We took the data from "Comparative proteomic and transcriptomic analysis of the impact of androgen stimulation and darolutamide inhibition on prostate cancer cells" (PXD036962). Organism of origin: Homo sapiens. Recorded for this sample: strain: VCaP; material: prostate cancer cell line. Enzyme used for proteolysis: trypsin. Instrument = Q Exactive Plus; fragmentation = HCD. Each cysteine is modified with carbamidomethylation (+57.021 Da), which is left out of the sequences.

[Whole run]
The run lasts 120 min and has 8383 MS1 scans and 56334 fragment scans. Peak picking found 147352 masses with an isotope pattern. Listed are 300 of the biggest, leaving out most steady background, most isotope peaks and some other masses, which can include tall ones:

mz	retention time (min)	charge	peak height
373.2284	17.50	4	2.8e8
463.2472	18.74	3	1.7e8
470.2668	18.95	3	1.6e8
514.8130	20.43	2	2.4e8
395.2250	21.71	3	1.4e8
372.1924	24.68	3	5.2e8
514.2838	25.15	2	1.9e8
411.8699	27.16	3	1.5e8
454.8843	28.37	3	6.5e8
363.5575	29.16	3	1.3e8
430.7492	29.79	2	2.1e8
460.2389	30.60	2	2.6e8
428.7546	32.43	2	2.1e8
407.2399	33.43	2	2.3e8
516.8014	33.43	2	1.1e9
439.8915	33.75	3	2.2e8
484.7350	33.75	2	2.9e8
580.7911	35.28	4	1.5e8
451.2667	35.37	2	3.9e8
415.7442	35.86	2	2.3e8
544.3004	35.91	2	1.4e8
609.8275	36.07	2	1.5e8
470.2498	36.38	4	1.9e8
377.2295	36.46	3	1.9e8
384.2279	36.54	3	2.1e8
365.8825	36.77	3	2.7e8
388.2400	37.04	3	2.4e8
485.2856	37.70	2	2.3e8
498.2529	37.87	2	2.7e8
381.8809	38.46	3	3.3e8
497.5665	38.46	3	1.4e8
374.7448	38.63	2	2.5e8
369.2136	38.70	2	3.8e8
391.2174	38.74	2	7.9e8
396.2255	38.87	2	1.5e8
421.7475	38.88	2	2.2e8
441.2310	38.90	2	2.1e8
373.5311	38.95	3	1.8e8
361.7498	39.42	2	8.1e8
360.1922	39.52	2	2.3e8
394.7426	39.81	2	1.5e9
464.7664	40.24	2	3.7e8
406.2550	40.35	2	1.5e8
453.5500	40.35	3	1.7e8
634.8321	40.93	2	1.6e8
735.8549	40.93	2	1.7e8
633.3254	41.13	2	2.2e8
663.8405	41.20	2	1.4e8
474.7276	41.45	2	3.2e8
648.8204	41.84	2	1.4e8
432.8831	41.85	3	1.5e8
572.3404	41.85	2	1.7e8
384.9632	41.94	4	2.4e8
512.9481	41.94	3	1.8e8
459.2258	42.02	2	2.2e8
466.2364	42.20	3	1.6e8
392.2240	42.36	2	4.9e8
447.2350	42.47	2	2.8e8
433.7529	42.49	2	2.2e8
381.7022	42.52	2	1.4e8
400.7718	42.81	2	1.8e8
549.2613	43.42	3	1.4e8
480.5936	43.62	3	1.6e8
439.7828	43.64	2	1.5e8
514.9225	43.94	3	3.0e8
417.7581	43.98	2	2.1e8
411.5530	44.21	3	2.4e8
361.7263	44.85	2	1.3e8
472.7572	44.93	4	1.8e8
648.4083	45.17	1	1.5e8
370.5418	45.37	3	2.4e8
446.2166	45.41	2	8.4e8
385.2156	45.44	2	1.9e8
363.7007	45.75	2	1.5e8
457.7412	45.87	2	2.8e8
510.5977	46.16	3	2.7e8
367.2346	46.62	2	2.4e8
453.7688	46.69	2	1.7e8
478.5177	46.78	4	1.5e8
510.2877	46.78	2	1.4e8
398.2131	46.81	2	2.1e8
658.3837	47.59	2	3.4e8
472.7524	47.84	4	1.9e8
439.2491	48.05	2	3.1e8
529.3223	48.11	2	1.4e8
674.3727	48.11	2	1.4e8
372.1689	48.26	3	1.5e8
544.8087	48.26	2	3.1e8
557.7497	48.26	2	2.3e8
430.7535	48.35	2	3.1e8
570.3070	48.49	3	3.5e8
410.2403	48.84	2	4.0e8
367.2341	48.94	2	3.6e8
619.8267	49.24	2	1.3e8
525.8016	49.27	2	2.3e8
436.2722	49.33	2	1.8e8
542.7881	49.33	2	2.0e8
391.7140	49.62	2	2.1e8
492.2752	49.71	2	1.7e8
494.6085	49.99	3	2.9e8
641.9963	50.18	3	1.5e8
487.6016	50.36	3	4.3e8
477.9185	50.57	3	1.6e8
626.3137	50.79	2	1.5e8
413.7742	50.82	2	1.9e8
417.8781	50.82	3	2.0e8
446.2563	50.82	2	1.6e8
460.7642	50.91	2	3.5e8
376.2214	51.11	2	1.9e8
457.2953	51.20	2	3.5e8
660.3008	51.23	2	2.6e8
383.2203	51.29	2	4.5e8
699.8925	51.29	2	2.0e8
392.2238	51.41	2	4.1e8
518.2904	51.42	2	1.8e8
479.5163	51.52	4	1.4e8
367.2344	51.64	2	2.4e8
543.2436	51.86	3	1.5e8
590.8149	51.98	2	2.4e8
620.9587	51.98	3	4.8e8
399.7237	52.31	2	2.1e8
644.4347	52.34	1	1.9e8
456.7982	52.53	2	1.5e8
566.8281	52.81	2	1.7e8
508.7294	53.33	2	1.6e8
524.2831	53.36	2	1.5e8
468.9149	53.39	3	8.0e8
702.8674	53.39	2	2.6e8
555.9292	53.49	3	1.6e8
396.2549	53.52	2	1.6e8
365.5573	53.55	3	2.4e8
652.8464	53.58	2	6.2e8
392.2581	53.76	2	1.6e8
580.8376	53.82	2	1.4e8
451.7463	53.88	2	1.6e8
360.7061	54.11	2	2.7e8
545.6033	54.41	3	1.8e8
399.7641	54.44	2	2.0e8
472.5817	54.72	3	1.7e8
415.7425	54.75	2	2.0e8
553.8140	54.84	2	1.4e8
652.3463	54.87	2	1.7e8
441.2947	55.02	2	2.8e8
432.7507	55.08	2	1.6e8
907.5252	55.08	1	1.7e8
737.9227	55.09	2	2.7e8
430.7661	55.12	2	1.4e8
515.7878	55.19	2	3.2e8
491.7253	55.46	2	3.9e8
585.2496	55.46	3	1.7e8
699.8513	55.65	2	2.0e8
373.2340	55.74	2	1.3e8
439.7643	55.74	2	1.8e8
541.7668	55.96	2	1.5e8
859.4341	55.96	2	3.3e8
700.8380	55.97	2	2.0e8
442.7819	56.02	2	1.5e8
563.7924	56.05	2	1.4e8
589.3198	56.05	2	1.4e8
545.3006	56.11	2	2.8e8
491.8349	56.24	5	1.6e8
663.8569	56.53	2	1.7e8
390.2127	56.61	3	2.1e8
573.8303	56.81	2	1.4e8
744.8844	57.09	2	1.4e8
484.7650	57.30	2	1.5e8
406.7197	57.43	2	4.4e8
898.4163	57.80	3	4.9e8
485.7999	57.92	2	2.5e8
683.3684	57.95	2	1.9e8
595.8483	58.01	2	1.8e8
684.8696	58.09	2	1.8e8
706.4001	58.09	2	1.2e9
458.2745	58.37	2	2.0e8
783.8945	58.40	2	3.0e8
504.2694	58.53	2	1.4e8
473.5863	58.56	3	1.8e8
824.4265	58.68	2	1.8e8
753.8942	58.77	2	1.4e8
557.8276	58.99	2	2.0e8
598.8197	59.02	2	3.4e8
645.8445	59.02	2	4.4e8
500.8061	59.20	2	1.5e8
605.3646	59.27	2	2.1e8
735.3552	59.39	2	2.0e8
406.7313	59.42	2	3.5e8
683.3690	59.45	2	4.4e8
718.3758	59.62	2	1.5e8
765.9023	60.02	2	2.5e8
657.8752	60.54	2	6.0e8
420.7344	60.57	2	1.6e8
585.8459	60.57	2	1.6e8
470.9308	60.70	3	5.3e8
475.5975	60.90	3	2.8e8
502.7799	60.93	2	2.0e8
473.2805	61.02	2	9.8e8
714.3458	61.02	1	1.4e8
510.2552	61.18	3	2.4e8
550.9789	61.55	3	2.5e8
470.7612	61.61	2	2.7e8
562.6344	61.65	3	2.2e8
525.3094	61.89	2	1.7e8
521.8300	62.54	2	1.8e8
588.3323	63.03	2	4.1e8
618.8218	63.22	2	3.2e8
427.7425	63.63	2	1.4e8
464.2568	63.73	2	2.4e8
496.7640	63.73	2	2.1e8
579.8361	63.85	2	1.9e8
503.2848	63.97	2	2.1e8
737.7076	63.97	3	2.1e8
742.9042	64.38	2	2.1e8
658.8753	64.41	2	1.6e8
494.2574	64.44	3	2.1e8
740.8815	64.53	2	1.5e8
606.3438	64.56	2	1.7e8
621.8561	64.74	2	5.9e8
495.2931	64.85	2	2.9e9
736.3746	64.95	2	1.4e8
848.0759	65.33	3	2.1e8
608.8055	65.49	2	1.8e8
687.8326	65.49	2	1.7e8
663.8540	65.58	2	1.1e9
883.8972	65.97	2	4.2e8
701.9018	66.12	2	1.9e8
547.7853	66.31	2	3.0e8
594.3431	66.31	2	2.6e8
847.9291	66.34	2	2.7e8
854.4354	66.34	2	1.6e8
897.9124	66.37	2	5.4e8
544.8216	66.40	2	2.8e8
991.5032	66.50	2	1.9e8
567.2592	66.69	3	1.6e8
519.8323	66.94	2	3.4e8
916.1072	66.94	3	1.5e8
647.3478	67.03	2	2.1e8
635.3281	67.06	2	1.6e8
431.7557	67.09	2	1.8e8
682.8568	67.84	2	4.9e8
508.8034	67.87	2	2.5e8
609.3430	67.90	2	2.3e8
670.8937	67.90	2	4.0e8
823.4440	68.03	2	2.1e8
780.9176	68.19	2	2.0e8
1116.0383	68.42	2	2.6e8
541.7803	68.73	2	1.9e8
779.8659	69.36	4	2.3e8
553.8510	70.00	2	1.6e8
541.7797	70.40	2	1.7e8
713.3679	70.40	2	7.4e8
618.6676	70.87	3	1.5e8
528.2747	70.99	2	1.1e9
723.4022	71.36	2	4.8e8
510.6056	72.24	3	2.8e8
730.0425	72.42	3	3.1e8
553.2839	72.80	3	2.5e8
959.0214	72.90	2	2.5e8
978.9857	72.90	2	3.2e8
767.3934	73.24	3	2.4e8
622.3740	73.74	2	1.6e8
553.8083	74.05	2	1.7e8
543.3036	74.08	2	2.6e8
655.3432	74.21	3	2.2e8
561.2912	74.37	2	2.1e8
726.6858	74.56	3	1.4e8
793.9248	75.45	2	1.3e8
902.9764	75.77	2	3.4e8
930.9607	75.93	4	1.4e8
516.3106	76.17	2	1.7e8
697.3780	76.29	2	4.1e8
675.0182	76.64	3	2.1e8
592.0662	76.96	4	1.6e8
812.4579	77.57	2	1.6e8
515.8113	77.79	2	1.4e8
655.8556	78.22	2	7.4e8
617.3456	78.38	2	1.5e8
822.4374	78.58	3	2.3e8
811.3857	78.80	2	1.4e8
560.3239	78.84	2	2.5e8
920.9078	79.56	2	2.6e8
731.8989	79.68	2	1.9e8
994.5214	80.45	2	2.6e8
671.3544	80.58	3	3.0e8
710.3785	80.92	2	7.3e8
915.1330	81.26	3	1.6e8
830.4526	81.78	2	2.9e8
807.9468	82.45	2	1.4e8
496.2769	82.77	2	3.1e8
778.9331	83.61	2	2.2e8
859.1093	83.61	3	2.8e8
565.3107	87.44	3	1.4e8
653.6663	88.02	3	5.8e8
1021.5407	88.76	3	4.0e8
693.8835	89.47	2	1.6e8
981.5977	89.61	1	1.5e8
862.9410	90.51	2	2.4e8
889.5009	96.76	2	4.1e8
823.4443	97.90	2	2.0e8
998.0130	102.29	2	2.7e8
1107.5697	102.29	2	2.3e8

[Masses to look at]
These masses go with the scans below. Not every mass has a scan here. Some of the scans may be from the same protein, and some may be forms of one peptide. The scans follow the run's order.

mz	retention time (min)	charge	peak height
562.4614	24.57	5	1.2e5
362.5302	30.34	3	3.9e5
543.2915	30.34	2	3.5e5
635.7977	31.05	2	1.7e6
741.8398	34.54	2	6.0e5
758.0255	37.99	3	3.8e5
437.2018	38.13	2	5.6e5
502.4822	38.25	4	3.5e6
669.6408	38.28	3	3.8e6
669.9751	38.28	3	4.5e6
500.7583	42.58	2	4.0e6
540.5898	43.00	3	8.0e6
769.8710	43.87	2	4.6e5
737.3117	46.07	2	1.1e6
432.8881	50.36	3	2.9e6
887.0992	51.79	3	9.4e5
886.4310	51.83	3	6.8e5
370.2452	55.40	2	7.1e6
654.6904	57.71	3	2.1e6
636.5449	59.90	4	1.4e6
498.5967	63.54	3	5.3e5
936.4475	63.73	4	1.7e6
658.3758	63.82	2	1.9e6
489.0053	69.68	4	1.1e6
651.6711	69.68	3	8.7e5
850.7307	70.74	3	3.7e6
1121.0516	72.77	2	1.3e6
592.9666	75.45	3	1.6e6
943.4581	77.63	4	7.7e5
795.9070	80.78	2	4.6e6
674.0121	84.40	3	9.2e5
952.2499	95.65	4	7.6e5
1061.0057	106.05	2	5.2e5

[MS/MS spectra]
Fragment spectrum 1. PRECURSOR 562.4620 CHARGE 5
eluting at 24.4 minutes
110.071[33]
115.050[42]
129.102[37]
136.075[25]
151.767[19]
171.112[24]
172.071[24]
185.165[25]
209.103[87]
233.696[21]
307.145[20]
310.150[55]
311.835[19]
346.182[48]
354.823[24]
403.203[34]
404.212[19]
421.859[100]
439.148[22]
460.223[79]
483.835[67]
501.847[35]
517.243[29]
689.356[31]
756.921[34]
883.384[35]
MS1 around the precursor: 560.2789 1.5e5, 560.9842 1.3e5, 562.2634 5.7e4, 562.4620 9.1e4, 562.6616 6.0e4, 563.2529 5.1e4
Best hit: AHTPTPGIYM(ox)GRPTHSGGGGGGGGGGGGGGGGR selected as M+1
Confidence: 55%
Ion assignments: 110.071 -> imm. H | 136.075 -> imm. Y | 172.071 -> internal-GGG | 209.103 -> b2 | 310.150 -> b3 | 346.182 -> y4 | 403.203 -> y5 | 460.223 -> y6 | 517.243 -> y7

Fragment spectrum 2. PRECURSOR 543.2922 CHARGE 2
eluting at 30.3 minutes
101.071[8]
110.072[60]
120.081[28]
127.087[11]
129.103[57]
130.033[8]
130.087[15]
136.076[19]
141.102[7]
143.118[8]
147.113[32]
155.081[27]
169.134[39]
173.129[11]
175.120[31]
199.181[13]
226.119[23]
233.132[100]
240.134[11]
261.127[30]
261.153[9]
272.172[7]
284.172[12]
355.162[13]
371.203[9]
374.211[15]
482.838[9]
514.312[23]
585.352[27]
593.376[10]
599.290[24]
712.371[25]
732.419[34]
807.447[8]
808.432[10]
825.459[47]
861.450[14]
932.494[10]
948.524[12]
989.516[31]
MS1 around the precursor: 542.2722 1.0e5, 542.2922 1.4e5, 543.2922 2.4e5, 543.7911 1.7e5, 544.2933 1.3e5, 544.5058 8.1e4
Best hit: M(ox)ILLNNSHK
Confidence: 99%
Ion assignments: 110.072 -> imm. H | 129.103 -> y1-H2O | 130.087 -> y1-NH3 | 147.113 -> y1 | 233.132 -> a2 | 261.127 -> b2 | 284.172 -> y2 | 371.203 -> y3 | 374.211 -> b3 | 599.290 -> y5 | 712.371 -> y6 | 807.447 -> y7-H2O | 808.432 -> y7-NH3 | 825.459 -> y7

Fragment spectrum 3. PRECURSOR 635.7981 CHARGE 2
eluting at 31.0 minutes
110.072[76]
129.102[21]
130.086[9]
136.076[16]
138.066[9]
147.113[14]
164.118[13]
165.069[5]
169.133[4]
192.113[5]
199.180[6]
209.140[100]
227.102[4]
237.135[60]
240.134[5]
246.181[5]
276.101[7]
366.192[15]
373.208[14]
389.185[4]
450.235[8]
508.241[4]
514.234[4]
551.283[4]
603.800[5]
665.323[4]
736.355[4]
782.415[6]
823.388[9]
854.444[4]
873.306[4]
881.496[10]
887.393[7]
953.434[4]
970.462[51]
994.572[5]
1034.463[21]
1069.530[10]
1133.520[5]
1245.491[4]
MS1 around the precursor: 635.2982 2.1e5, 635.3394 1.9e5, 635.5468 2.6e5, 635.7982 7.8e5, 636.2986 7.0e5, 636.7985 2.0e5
Best hit: HVFSANTM(ox)GYK
Confidence: 99%
Ion assignments: 110.072 -> imm. H | 129.102 -> y1-H2O | 130.086 -> y1-NH3 | 136.076 -> imm. Y | 147.113 -> y1 | 209.140 -> a2 | 237.135 -> b2 | 366.192 -> b3-H2O | 450.235 -> y4-CH4SO | 514.234 -> y4 | 551.283 -> y5-CH4SO | 603.800 -> p-CH4SO++ | 665.323 -> y6-CH4SO | 887.393 -> y8 | 970.462 -> y9-CH4SO | 1034.463 -> y9 | 1069.530 -> y10-CH4SO | 1133.520 -> y10

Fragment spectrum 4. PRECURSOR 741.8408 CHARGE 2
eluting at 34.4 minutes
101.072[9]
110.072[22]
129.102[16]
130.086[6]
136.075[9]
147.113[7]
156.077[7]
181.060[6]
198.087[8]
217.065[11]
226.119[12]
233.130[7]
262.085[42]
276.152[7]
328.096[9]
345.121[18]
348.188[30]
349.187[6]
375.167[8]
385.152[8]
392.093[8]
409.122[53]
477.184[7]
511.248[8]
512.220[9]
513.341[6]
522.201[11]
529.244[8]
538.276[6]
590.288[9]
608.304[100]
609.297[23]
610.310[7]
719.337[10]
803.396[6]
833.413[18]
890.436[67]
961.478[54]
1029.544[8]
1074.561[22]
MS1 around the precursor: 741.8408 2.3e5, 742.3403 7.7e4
Best hit: M(ox)NM(ox)LAGPQPYGGSK
Confidence: 99%
Ion assignments: 101.072 -> imm. Q | 129.102 -> y1-H2O | 130.086 -> y1-NH3 | 136.075 -> imm. Y | 147.113 -> y1 | 198.087 -> b2-CH4SO | 226.119 -> internal-PQ | 262.085 -> b2 | 345.121 -> b3-CH4SO | 348.188 -> y4 | 375.167 -> internal-NM(ox)L | 392.093 -> b3-NH3 | 409.122 -> b3 | 511.248 -> y5 | 522.201 -> b4 | 529.244 -> b5-CH4SO | 590.288 -> y6-H2O | 608.304 -> y6 | 719.337 -> y7-NH3 | 833.413 -> y8 | 890.436 -> y9 | 961.478 -> y10 | 1074.561 -> y11

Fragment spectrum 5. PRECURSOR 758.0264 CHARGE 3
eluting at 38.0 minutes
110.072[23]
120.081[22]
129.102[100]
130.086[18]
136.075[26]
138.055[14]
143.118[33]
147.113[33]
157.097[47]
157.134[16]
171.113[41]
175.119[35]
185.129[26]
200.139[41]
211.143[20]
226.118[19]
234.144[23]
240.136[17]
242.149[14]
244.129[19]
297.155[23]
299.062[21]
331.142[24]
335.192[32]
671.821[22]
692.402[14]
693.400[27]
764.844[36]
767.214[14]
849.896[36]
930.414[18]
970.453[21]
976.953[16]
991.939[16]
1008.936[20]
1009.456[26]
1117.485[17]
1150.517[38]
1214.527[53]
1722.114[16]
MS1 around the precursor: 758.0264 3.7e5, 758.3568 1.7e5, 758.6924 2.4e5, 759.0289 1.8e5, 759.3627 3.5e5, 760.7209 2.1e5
Best hit: VGVGTCGIADKPM(ox)TQYQDTSK
Confidence: 99%
Ion assignments: 129.102 -> a2 | 130.086 -> y1-NH3 | 136.075 -> imm. Y | 143.118 -> internal-GI-CO | 147.113 -> y1 | 157.097 -> b2 | 157.134 -> internal-IA-CO | 171.113 -> internal-GI | 185.129 -> internal-IA | 234.144 -> y2 | 242.149 -> internal-GIA | 244.129 -> internal-DK | 331.142 -> internal-CGI | 335.192 -> y3 | 671.821 -> y11++ | 764.844 -> y13++ | 849.896 -> y15++ | 970.453 -> y8 | 976.953 -> y18-CH4SO++ | 1008.936 -> y18++ | 1117.485 -> y9 | 1214.527 -> y10

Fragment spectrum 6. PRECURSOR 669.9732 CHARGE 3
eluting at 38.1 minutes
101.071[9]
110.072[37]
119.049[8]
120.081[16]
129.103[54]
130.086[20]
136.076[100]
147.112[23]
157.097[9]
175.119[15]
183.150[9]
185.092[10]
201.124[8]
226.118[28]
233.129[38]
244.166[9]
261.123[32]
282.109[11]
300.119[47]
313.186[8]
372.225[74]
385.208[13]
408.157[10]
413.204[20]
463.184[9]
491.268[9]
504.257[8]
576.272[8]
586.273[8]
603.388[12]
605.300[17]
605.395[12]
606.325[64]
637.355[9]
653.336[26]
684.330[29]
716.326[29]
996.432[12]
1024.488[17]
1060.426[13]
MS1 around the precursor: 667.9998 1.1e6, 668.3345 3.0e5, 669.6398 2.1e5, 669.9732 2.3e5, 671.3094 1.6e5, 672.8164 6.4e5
Best hit: YPSDLPYM(ox)GSYHAHPQK selected as M+1
Confidence: 90%
Ion assignments: 101.071 -> imm. Q | 110.072 -> imm. H | 129.103 -> y1-H2O | 130.086 -> y1-NH3 | 136.076 -> imm. Y | 147.112 -> y1 | 157.097 -> internal-PS-CO | 185.092 -> internal-PS | 226.118 -> internal-PQ | 233.129 -> a2 | 261.123 -> b2 | 282.109 -> internal-PSD-H2O | 300.119 -> internal-PSD | 372.225 -> y3 | 408.157 -> internal-PYM(ox) | 413.204 -> internal-PSDL | 463.184 -> b4 | 576.272 -> b5 | 586.273 -> y10++ | 684.330 -> y12-CH4SO++ | 716.326 -> y12++ | 1024.488 -> y9

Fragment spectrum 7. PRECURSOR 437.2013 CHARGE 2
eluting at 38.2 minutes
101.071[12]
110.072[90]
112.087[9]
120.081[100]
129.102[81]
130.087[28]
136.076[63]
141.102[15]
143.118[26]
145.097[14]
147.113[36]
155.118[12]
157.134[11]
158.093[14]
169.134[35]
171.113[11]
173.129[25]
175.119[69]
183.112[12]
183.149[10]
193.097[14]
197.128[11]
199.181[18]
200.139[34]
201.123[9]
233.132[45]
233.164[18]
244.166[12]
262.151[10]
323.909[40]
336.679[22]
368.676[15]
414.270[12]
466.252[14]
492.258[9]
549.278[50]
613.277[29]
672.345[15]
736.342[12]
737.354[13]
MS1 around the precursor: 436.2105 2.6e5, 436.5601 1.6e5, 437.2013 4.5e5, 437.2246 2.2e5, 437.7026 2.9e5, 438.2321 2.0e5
Best hit: M(ox)LGFM(ox)SR
Confidence: 99%
Ion assignments: 112.087 -> imm. R-NH3 | 120.081 -> imm. F | 158.093 -> y1-NH3 | 175.119 -> y1 | 197.128 -> b2-CH4SO | 233.132 -> a2 | 262.151 -> y2 | 492.258 -> y4-CH4SO | 549.278 -> y5-CH4SO | 613.277 -> y5

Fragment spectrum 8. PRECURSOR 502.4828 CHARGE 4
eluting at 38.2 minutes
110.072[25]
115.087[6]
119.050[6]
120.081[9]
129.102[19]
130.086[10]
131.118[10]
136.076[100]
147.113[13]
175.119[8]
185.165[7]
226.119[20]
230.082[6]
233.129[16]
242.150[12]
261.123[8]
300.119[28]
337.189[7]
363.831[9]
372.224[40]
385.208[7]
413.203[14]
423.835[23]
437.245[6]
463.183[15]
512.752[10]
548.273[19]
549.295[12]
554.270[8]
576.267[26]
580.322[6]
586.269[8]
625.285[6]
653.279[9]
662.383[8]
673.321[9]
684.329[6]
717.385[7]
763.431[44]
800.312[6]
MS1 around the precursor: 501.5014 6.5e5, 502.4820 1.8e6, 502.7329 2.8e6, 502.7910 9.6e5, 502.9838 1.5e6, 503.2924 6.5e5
Best hit: YPSDLPYM(ox)GSYHAHPQK
Confidence: 99%
Ion assignments: 110.072 -> imm. H | 129.102 -> y1-H2O | 130.086 -> y1-NH3 | 136.076 -> imm. Y | 147.113 -> y1 | 226.119 -> internal-PQ | 233.129 -> a2 | 261.123 -> b2 | 300.119 -> internal-PSD | 372.224 -> y3 | 413.203 -> internal-PSDL | 463.183 -> b4 | 512.752 -> y9++ | 548.273 -> a5 | 554.270 -> y10-CH4SO++ | 576.267 -> b5 | 580.322 -> y5 | 586.269 -> y10++ | 673.321 -> b6 | 717.385 -> y6

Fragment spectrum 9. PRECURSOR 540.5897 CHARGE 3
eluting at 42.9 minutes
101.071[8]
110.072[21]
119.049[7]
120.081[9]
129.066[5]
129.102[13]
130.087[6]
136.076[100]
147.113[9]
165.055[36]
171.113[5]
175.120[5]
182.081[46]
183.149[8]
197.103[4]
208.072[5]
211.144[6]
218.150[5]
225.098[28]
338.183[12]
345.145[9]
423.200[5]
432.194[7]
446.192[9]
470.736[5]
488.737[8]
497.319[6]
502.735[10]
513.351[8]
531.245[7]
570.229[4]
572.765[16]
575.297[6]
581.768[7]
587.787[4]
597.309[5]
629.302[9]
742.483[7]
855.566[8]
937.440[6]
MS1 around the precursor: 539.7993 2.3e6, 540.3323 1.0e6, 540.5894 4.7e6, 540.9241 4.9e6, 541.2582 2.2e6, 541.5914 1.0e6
Best hit: LPTSHM(ox)PSHLGTYY
Confidence: 90%
Ion assignments: 110.072 -> imm. H | 136.076 -> imm. Y | 171.113 -> internal-LG | 182.081 -> y1 | 183.149 -> a2 | 197.103 -> internal-SH-CO | 211.144 -> b2 | 225.098 -> internal-SH | 338.183 -> internal-SHL | 345.145 -> y2 | 423.200 -> internal-PTSH | 446.192 -> y3 | 502.735 -> b9++ | 587.787 -> b11++ | 629.302 -> b12-H2O++ | 937.440 -> y8

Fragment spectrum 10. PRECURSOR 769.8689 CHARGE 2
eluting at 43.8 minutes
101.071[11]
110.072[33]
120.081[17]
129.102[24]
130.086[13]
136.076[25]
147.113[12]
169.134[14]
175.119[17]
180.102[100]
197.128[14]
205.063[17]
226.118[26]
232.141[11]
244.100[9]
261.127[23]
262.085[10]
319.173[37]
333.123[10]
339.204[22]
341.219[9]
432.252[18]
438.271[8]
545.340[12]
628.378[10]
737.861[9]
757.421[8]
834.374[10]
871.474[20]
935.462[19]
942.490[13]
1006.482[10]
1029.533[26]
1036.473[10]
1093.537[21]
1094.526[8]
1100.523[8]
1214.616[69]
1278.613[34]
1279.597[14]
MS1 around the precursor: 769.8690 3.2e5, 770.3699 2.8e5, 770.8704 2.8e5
Best hit: IM(ox)GGASANEM(ox)LLSGR
Confidence: 99%
Ion assignments: 175.119 -> y1 | 197.128 -> b2-CH4SO | 232.141 -> y2 | 261.127 -> b2 | 262.085 -> internal-M(ox)GG | 319.173 -> y3 | 333.123 -> internal-M(ox)GGA | 432.252 -> y4 | 545.340 -> y5 | 628.378 -> y6-CH4SO | 757.421 -> y7-CH4SO | 935.462 -> y8 | 1029.533 -> y10-CH4SO | 1093.537 -> y10 | 1214.616 -> y13-CH4SO | 1278.613 -> y13

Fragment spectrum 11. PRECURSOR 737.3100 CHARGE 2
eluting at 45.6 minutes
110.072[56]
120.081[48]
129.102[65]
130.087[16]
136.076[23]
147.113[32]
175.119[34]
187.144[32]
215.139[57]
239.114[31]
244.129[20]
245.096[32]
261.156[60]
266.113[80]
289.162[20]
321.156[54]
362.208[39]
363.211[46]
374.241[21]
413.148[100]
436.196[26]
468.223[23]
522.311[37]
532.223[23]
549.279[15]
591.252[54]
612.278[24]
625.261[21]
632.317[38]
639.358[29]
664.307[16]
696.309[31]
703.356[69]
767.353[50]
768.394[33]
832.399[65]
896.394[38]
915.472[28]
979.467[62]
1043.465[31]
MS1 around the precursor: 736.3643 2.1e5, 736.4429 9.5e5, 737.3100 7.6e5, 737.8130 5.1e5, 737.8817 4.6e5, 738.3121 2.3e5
Best hit: EGPM(ox)FEAMIM(diox)NR
Confidence: 50%
Not ruled out: EGPM(ox)FEAM(diox)IMNR [40%]
Positional isomers that this scan does not fully resolve.
Ion assignments (best match): 120.081 -> imm. F | 175.119 -> y1 | 266.113 -> b3-H2O | 289.162 -> y2 | 413.148 -> b4-H2O | 767.353 -> y6 | 896.394 -> y7 | 1043.465 -> y8

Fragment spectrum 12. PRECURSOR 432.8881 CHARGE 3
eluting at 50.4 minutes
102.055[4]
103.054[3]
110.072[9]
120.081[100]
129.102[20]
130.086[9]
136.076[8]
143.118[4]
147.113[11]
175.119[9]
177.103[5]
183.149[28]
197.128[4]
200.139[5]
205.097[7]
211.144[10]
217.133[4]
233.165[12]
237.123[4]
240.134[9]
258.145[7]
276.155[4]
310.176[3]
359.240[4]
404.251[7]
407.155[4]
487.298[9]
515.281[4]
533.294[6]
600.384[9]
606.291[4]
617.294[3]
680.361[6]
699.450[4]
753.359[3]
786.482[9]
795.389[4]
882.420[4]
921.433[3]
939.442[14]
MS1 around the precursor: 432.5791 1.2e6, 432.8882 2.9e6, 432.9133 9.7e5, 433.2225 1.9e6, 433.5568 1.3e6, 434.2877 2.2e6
Best hit: PLFGSDFEKEK
Confidence: 90%
Ion assignments: 102.055 -> imm. E | 120.081 -> imm. F | 129.102 -> y1-H2O | 130.086 -> y1-NH3 | 147.113 -> y1 | 177.103 -> internal-FG-CO | 183.149 -> a2 | 205.097 -> internal-FG | 211.144 -> b2 | 258.145 -> y2-H2O | 276.155 -> y2 | 404.251 -> y3 | 407.155 -> internal-FGSD | 515.281 -> y4-H2O | 533.294 -> y4 | 617.294 -> b6 | 680.361 -> y5 | 795.389 -> y6 | 882.420 -> y7 | 921.433 -> y8-H2O | 939.442 -> y8
Likely co-fragmented peptide: FPAGHSVIQLAR (3+, m/z 432.58): 175.119 -> y1 | 359.240 -> y3 | 487.298 -> y4 | 600.384 -> y5 | 699.450 -> y6 | 786.482 -> y7

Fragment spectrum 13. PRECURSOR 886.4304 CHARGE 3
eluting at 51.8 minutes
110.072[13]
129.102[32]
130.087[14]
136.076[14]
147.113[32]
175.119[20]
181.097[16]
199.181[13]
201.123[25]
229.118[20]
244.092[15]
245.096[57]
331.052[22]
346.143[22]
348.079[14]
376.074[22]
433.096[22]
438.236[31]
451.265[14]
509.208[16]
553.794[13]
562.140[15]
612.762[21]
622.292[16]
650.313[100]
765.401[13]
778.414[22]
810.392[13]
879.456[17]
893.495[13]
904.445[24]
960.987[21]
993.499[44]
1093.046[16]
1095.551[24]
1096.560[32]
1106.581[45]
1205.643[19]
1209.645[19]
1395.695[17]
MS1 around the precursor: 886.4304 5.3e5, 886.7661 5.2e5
Best hit: VEPM(ox)TYLGSSQNEVLNTKPDYQK
Confidence: 99%
Ion assignments: 129.102 -> y1-H2O | 130.087 -> y1-NH3 | 136.076 -> imm. Y | 147.113 -> y1 | 201.123 -> a2 | 229.118 -> b2 | 244.092 -> internal-NE | 245.096 -> internal-PM(ox) | 346.143 -> internal-PM(ox)T | 438.236 -> y3 | 509.208 -> internal-PM(ox)TY | 553.794 -> y9++ | 622.292 -> internal-PM(ox)TYL | 650.313 -> y5 | 778.414 -> y6 | 810.392 -> y21+++ | 879.456 -> y7 | 904.445 -> y16++ | 960.987 -> y17++ | 993.499 -> y8 | 1093.046 -> y19++ | 1106.581 -> y9 | 1205.643 -> y10

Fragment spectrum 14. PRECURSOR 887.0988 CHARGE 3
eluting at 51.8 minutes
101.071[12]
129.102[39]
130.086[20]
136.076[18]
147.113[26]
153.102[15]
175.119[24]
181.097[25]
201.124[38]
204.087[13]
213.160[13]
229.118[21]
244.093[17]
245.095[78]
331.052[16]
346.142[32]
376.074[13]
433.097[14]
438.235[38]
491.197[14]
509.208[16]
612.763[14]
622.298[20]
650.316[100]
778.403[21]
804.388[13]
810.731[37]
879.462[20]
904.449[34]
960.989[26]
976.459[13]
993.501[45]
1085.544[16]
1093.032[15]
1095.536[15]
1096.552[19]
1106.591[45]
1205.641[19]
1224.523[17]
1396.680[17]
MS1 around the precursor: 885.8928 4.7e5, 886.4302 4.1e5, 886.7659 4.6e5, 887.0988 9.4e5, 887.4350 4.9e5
Best hit: VEPM(ox)TYLGSSQNEVLNTKPDYQK selected as M+2
Confidence: 99%
Ion assignments: 101.071 -> imm. Q | 129.102 -> y1-H2O | 130.086 -> y1-NH3 | 136.076 -> imm. Y | 147.113 -> y1 | 201.124 -> a2 | 213.160 -> internal-VL | 229.118 -> b2 | 244.093 -> internal-NE | 245.095 -> internal-PM(ox) | 346.142 -> internal-PM(ox)T | 438.235 -> y3 | 509.208 -> internal-PM(ox)TY | 650.316 -> y5 | 778.403 -> y6 | 879.462 -> y7 | 904.449 -> y16++ | 960.989 -> y17++ | 976.459 -> b9-H2O | 993.501 -> y8 | 1093.032 -> y19++ | 1106.591 -> y9 | 1205.641 -> y10

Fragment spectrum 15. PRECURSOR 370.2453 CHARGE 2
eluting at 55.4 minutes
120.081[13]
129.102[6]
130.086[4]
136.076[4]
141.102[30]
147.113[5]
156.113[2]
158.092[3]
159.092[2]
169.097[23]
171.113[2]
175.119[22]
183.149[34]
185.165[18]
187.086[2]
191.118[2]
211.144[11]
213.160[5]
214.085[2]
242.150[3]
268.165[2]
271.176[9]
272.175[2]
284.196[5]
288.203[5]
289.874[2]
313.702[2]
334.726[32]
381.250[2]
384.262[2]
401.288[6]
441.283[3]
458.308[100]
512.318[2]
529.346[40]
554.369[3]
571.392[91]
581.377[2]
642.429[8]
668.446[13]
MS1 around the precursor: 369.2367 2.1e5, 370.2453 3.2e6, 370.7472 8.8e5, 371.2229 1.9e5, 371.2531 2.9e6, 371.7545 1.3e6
Best hit: APLGLLR
Confidence: 99%
Ion assignments: 141.102 -> a2 | 158.092 -> y1-NH3 | 169.097 -> b2 | 171.113 -> internal-LG | 175.119 -> y1 | 183.149 -> internal-PL-CO | 211.144 -> internal-PL | 268.165 -> internal-PLG | 271.176 -> y2-NH3 | 284.196 -> internal-LGL | 288.203 -> y2 | 334.726 -> y6++ | 381.250 -> internal-PLGL | 384.262 -> y3-NH3 | 401.288 -> y3 | 441.283 -> y4-NH3 | 458.308 -> y4 | 554.369 -> y5-NH3 | 571.392 -> y5 | 668.446 -> y6

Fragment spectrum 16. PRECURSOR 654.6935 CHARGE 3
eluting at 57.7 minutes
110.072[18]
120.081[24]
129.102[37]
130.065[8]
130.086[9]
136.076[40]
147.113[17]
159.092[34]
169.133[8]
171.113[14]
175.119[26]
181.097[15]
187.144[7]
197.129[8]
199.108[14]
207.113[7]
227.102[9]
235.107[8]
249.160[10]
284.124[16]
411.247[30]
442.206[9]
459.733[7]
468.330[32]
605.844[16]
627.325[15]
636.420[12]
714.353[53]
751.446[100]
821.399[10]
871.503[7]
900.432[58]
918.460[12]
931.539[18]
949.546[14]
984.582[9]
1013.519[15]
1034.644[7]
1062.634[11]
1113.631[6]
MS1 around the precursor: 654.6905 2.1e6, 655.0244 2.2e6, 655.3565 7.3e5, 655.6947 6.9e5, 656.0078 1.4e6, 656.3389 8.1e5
Best hit: RVIVPADPTLWSTDHVR
Confidence: 99%
Ion assignments: 110.072 -> imm. H | 120.081 -> b2-NH3++ | 159.092 -> imm. W | 169.133 -> internal-VP-CO | 171.113 -> internal-PT-CO | 175.119 -> y1 | 181.097 -> internal-PT-H2O | 197.129 -> internal-VP | 199.108 -> internal-PT | 284.124 -> internal-PAD | 411.247 -> y3 | 442.206 -> y7-NH3++ | 468.330 -> b4 | 627.325 -> y5 | 636.420 -> b6 | 714.353 -> y6 | 751.446 -> b7 | 900.432 -> y7 | 931.539 -> b9-H2O | 949.546 -> b9 | 1013.519 -> y8 | 1062.634 -> b10

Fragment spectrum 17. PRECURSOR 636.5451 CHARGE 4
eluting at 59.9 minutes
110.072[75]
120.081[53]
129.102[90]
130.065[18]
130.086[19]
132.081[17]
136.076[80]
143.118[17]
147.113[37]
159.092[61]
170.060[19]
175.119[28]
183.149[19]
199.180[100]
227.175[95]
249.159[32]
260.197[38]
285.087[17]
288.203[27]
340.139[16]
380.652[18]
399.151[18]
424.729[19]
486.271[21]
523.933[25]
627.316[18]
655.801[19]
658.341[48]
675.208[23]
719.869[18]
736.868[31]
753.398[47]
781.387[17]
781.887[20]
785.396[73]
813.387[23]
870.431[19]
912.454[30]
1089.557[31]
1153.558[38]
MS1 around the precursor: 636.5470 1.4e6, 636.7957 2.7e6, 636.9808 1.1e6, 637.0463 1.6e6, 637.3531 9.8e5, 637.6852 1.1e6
Best hit: WDEM(ox)NILATYHPADKDYGLM(ox)K
Confidence: 90%
Ion assignments: 110.072 -> imm. H | 129.102 -> y1-H2O | 130.086 -> y1-NH3 | 136.076 -> imm. Y | 147.113 -> y1 | 159.092 -> imm. W | 627.316 -> y5 | 675.208 -> b5-NH3 | 781.387 -> y14-CH4SO++ | 781.887 -> y14-CH4SO++ isotope | 813.387 -> y14++ | 870.431 -> y7 | 1089.557 -> y10-CH4SO | 1153.558 -> y10

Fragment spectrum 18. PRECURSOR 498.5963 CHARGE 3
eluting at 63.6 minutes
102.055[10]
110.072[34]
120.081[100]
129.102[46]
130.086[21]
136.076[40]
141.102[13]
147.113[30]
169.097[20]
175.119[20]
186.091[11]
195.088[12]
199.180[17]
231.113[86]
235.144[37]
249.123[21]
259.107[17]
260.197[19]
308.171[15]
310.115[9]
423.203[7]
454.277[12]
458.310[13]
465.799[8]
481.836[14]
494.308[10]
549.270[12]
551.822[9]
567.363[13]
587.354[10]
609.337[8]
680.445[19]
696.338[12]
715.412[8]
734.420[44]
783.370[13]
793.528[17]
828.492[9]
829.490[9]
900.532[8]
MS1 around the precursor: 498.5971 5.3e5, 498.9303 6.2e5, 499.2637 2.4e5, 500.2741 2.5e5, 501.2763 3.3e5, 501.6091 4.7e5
Best hit: EFDN(deam)GHLLLGHLK
Confidence: 99%
Ion assignments: 102.055 -> a1 | 110.072 -> imm. H | 120.081 -> imm. F | 129.102 -> y1-H2O | 130.086 -> y1-NH3 | 147.113 -> y1 | 195.088 -> internal-GH | 249.123 -> a2 | 259.107 -> b2-H2O | 260.197 -> y2 | 308.171 -> internal-GHL | 310.115 -> internal-N(deam)GH | 454.277 -> y4 | 465.799 -> y8++ | 494.308 -> y9++ | 549.270 -> b10++ | 551.822 -> y10++ | 567.363 -> y5 | 609.337 -> y11++ | 680.445 -> y6 | 793.528 -> y7

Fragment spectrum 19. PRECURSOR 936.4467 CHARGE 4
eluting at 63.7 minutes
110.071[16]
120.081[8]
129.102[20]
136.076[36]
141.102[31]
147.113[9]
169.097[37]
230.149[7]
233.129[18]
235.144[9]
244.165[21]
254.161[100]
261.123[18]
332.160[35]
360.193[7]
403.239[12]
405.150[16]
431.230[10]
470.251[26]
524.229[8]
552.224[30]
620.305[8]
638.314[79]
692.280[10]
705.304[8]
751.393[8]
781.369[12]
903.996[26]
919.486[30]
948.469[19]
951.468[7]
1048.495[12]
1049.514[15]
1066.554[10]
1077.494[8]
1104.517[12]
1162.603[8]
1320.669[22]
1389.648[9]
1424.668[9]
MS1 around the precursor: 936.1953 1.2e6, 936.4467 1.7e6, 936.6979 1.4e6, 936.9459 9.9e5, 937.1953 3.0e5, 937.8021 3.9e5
Best hit: APYVGM(ox)VTKPANEQSQDFSIHNEDFPALPGSSYK selected as M+2
Confidence: 85%
Ion assignments: 110.071 -> imm. H | 120.081 -> imm. F | 129.102 -> y1-H2O | 136.076 -> imm. Y | 141.102 -> a2 | 147.113 -> y1 | 169.097 -> b2 | 230.149 -> internal-TK | 233.129 -> internal-PY-CO | 261.123 -> internal-PY | 332.160 -> b3 | 360.193 -> internal-PYV | 431.230 -> b4 | 524.229 -> y5-NH3 | 620.305 -> y6-H2O | 638.314 -> y6 | 751.393 -> y7 | 781.369 -> y14++ | 919.486 -> y9 | 1066.554 -> y10 | 1424.668 -> y13

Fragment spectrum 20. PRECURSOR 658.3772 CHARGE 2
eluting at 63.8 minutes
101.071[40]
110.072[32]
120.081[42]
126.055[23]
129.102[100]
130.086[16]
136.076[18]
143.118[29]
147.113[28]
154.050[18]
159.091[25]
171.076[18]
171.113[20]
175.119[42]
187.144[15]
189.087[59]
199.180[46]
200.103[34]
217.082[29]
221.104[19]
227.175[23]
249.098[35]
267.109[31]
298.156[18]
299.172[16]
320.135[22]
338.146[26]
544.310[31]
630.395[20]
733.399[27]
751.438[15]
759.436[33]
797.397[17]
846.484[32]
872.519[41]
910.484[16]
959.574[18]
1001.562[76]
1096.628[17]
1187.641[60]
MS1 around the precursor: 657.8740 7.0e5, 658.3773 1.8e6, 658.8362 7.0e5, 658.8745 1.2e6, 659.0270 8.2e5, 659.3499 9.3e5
Best hit: KWEIELQTLR
Confidence: 90%
Ion assignments: 101.071 -> imm. Q | 159.091 -> imm. W | 175.119 -> y1 | 298.156 -> b2-NH3 | 630.395 -> y5 | 759.436 -> y6 | 872.519 -> y7 | 1001.562 -> y8 | 1187.641 -> y9

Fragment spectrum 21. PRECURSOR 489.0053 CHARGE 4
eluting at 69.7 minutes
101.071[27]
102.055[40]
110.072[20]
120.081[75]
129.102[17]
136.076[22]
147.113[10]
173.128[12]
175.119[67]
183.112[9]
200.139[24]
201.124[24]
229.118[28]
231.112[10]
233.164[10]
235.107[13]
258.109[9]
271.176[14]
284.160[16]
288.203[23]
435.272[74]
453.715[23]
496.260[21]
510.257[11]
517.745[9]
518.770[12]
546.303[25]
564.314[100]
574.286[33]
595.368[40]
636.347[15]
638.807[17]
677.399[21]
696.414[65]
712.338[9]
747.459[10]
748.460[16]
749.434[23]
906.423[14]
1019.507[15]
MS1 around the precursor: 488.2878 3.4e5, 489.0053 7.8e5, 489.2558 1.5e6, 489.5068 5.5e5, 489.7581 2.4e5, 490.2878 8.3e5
Best hit: IDFQHAHGLQELEFIR
Confidence: 99%
Ion assignments: 101.071 -> imm. Q | 102.055 -> imm. E | 110.072 -> imm. H | 120.081 -> imm. F | 175.119 -> y1 | 201.124 -> a2 | 229.118 -> b2 | 258.109 -> internal-QE | 271.176 -> y2-NH3 | 288.203 -> y2 | 435.272 -> y3 | 453.715 -> b8++ | 510.257 -> b9++ | 546.303 -> y4-H2O | 564.314 -> y4 | 574.286 -> b10++ | 638.807 -> b11++ | 677.399 -> y5 | 712.338 -> b6 | 906.423 -> b8 | 1019.507 -> b9

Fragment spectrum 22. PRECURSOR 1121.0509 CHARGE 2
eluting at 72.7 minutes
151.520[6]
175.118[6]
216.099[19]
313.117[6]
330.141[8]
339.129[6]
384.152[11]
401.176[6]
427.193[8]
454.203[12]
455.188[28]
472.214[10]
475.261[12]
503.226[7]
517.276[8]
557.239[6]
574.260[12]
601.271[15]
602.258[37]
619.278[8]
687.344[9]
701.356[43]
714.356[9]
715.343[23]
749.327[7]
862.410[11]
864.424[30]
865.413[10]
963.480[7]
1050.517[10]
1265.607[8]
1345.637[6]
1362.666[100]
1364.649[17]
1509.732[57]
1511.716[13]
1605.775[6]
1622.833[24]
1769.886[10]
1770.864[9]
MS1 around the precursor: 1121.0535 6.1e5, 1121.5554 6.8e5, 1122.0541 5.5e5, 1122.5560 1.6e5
Best hit: NTGGAAFIFPNTSVYPEATQR
Confidence: 99%
Ion assignments: 175.118 -> y1 | 216.099 -> b2 | 313.117 -> b4-NH3 | 330.141 -> b4 | 384.152 -> b5-NH3 | 401.176 -> b5 | 454.203 -> b6-H2O | 455.188 -> b6-NH3 | 472.214 -> b6 | 475.261 -> y4 | 601.271 -> b7-H2O | 602.258 -> b7-NH3 | 619.278 -> b7 | 701.356 -> y6 | 714.356 -> b8-H2O | 715.343 -> b8-NH3 | 862.410 -> b9-NH3 | 864.424 -> y7 | 963.480 -> y8 | 1050.517 -> y9 | 1265.607 -> y11 | 1345.637 -> y12-NH3 | 1362.666 -> y12 | 1509.732 -> y13 | 1605.775 -> y14-NH3 | 1622.833 -> y14 | 1769.886 -> y15

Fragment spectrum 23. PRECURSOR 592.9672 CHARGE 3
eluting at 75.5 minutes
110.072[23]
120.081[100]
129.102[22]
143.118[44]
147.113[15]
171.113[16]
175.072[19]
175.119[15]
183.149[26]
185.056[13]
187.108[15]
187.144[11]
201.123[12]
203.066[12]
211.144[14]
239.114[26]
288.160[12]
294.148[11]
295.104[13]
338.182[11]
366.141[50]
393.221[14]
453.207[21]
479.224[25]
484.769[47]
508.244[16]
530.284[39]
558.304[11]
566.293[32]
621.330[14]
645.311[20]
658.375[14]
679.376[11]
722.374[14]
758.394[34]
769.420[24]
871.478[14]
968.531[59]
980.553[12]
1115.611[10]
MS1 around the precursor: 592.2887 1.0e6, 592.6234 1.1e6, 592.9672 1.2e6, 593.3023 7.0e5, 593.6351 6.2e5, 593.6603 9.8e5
Best hit: THVDILNDFTLDVM(ox)K
Confidence: 99%
Ion assignments: 110.072 -> imm. H | 120.081 -> imm. F | 129.102 -> y1-H2O | 147.113 -> y1 | 239.114 -> b2 | 294.148 -> y2 | 338.182 -> b3 | 453.207 -> b4 | 508.244 -> y4 | 566.293 -> b5 | 621.330 -> y5 | 658.375 -> y6-CH4SO | 679.376 -> b6 | 722.374 -> y6
Likely co-fragmented peptide: DSSNNAAFPILDHFAR (3+, m/z 592.29): 175.119 -> y1 | 203.066 -> b2 | 393.221 -> y3 | 530.284 -> y4 | 645.311 -> y5 | 758.394 -> y6 | 871.478 -> y7 | 968.531 -> y8

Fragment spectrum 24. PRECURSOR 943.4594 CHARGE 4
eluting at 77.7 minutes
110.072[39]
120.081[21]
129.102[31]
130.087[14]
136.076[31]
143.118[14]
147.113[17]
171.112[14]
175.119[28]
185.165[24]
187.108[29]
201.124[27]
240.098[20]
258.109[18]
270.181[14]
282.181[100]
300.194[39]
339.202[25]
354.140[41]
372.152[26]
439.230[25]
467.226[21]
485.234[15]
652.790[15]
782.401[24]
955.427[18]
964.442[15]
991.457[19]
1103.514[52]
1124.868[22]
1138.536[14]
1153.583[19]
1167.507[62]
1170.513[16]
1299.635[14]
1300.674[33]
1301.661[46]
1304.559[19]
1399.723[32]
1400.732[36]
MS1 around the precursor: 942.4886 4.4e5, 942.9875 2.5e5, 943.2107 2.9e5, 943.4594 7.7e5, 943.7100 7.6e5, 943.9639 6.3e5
Best hit: VSIVGLDDSGFLQVHQEGGEVVTVHPDGNSFDM(ox)LR selected as M+1
Confidence: 60%
Ion assignments: 110.072 -> imm. H | 120.081 -> imm. F | 175.119 -> y1 | 187.108 -> b2 | 270.181 -> internal-IVG | 282.181 -> b3-H2O | 300.194 -> b3 | 372.152 -> internal-QEGG | 652.790 -> y11++ | 955.427 -> y8 | 964.442 -> y18-H2O++ | 1103.514 -> y10-CH4SO | 1167.507 -> y10 | 1304.559 -> y11

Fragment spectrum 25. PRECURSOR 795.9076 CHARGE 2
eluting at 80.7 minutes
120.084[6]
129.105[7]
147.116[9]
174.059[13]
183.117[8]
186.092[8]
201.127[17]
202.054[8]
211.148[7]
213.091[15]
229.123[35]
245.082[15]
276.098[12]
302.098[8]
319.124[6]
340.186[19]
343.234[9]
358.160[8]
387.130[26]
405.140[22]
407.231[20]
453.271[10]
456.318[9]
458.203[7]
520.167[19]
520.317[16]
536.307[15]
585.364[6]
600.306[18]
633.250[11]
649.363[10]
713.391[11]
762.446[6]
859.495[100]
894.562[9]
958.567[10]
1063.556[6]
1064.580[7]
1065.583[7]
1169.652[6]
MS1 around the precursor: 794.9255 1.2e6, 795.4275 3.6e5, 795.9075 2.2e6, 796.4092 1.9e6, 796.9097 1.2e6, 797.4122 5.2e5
Best hit: LDEGW(diox)VPLEIM(ox)IK
Confidence: 90%
Ion assignments: 229.123 -> b2 | 302.098 -> internal-DEG | 340.186 -> internal-PLE | 343.234 -> y3-CH4SO | 358.160 -> b3 | 387.130 -> internal-EGW(diox)-H2O | 405.140 -> internal-EGW(diox) | 407.231 -> y3 | 453.271 -> internal-PLEI | 456.318 -> y4-CH4SO | 520.167 -> internal-DEGW(diox) | 520.317 -> y4 | 585.364 -> y5-CH4SO | 600.306 -> internal-PLEIM(ox) | 633.250 -> b5 | 649.363 -> y5 | 713.391 -> internal-PLEIM(ox)I | 762.446 -> y6 | 859.495 -> y7 | 894.562 -> y8-CH4SO | 958.567 -> y8 | 1169.652 -> y10-CH4SO

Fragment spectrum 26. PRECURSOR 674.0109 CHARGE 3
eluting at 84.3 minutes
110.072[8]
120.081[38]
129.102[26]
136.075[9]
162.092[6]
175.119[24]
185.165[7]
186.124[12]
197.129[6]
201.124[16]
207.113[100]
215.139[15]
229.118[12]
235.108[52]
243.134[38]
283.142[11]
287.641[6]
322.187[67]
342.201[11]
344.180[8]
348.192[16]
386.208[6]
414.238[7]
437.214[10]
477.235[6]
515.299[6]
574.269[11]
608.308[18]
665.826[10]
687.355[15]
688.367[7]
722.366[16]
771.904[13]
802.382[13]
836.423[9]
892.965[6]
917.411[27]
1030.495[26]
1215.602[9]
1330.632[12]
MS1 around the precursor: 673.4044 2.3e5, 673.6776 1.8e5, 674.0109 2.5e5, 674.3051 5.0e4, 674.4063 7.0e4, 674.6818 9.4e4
Best hit: SFLEVLDGKIDDLHDFR selected as M+1
Confidence: 99%
Ion assignments: 110.072 -> imm. H | 120.081 -> imm. F | 175.119 -> y1 | 186.124 -> internal-GK | 201.124 -> internal-EV-CO | 207.113 -> a2 | 215.139 -> internal-LE-CO | 229.118 -> internal-EV | 235.108 -> b2 | 243.134 -> internal-LE | 287.641 -> y4++ | 322.187 -> y2 | 342.201 -> internal-LEV | 344.180 -> y5++ | 348.192 -> b3 | 414.238 -> internal-LDGK | 437.214 -> y3 | 477.235 -> b4 | 574.269 -> y4 | 608.308 -> y10++ | 665.826 -> y11++ | 687.355 -> y5 | 722.366 -> y12++ | 771.904 -> y13++ | 802.382 -> y6 | 836.423 -> y14++ | 892.965 -> y15++ | 917.411 -> y7 | 1030.495 -> y8 | 1215.602 -> y10 | 1330.632 -> y11

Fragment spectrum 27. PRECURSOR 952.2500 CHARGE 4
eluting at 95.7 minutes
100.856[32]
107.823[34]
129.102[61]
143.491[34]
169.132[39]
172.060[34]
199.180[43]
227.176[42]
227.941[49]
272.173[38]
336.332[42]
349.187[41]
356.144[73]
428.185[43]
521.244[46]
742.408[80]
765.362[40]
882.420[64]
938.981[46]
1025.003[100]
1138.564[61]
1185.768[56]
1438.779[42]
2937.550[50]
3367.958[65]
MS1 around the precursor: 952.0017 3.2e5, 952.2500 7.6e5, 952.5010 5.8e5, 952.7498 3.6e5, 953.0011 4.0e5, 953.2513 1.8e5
Best hit: not identified

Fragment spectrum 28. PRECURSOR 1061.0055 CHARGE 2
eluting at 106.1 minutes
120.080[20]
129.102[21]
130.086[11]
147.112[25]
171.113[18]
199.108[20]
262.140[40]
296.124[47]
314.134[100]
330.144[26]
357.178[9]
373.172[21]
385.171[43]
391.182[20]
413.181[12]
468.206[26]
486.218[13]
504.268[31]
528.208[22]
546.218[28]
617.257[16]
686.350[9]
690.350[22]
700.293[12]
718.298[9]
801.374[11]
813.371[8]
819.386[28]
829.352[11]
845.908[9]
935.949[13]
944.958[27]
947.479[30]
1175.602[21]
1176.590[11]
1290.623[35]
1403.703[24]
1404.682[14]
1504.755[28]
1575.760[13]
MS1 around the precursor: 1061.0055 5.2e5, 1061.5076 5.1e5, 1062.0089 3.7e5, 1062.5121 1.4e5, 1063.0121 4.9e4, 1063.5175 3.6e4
Best hit: (fo)-GFPTDATLDDIKEWLEDK
Confidence: 90%
Ion assignments: 120.080 -> imm. F | 129.102 -> y1-H2O | 130.086 -> y1-NH3 | 147.112 -> y1 | 171.113 -> internal-PT-CO | 199.108 -> internal-PT | 262.140 -> y2 | 296.124 -> internal-PTD-H2O | 314.134 -> internal-PTD | 330.144 -> b3 | 373.172 -> y3-H2O | 385.171 -> internal-PTDA | 391.182 -> y3 | 413.181 -> b4-H2O | 486.218 -> internal-PTDAT | 504.268 -> y4 | 528.208 -> b5-H2O | 546.218 -> b5 | 617.257 -> b6 | 690.350 -> y5 | 700.293 -> b7-H2O | 718.298 -> b7 | 801.374 -> y6-H2O | 813.371 -> b8-H2O | 819.386 -> y6 | 845.908 -> y14++ | 935.949 -> y16-H2O++ | 944.958 -> y16++ | 947.479 -> y7 | 1175.602 -> y9 | 1290.623 -> y10 | 1403.703 -> y11 | 1504.755 -> y12 | 1575.760 -> y13

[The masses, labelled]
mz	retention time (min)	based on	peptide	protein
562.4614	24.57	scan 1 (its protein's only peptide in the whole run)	AHTPTPGIYM(ox)GRPTHSGGGGGGGGGGGGGGGGR selected as M+1 (uncertain)	TRA2A, if the peptide is right (rests on one peptide)
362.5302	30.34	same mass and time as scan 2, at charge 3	M(ox)ILLNNSHK	GLYATL1
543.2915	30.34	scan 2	M(ox)ILLNNSHK	GLYATL1
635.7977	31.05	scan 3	HVFSANTM(ox)GYK	ZNF451
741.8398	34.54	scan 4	M(ox)NM(ox)LAGPQPYGGSK	TNKS1BP1
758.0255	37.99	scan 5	VGVGTCGIADKPM(ox)TQYQDTSK	SMNDC1
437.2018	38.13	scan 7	M(ox)LGFM(ox)SR	CYP2U1
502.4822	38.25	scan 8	YPSDLPYM(ox)GSYHAHPQK	ERG
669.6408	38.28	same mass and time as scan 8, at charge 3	YPSDLPYM(ox)GSYHAHPQK	ERG
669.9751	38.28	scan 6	YPSDLPYM(ox)GSYHAHPQK selected as M+1	ERG
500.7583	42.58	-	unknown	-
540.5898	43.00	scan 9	LPTSHM(ox)PSHLGTYY	ERG
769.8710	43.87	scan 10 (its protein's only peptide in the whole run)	IM(ox)GGASANEM(ox)LLSGR	CDYL (rests on one peptide)
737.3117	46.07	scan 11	EGPM(ox)FEAMIM(diox)NR (site uncertain)	U2SURP
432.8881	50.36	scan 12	PLFGSDFEKEK	-
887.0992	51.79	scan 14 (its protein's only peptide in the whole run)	VEPM(ox)TYLGSSQNEVLNTKPDYQK selected as M+2	DSN1 (rests on one peptide)
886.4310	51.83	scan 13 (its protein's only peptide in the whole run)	VEPM(ox)TYLGSSQNEVLNTKPDYQK	DSN1 (rests on one peptide)
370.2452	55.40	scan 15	APLGLLR	CYP2U1
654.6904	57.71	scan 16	RVIVPADPTLWSTDHVR	ERG
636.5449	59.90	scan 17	WDEM(ox)NILATYHPADKDYGLM(ox)K	PPP1R2
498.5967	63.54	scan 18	EFDN(deam)GHLLLGHLK	ZNF451
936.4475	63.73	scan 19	APYVGM(ox)VTKPANEQSQDFSIHNEDFPALPGSSYK selected as M+2	CNOT2
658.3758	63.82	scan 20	KWEIELQTLR	HOMER2
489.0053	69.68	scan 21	IDFQHAHGLQELEFIR	ZNF451
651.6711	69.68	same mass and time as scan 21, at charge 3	IDFQHAHGLQELEFIR	ZNF451
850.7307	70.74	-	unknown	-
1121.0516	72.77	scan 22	NTGGAAFIFPNTSVYPEATQR	ERG
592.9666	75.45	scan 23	THVDILNDFTLDVM(ox)K	UMPS
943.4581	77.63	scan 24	VSIVGLDDSGFLQVHQEGGEVVTVHPDGNSFDM(ox)LR selected as M+1 (uncertain)	HLCS, if the peptide is right
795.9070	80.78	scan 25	LDEGW(diox)VPLEIM(ox)IK	SSB
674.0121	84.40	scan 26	SFLEVLDGKIDDLHDFR selected as M+1	HOMER2
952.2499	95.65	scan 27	unknown	-
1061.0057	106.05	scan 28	(fo)-GFPTDATLDDIKEWLEDK	SSB

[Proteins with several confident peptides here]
- Scans 3, 18 and 21: 3 peptides of E3 SUMO-protein ligase ZNF451 (ZNF451, Q9Y4E5). These scans cover residues 107-122, 179-191 and 489-499 of its 1061 residues.
- Scans 6, 8, 9, 16 and 22: 4 peptides of Transcriptional regulator ERG (ERG, P11308). These scans cover residues 124-140, 223-243, 411-427 and 466-479 of its 479 residues.
- Scans 7 and 15: 2 peptides of Cytochrome P450 2U1 (CYP2U1, Q7Z449). These scans cover residues 23-29 and 251-257 of its 544 residues.
- Scans 20 and 26: 2 peptides of Homer protein homolog 2 (HOMER2, Q9NSB8). These scans cover residues 182-191 and 328-344 of its 354 residues.
- Scans 25 and 28: 2 peptides of Lupus La protein (SSB, P05455). These scans cover residues 42-54 and 117-134 of its 408 residues.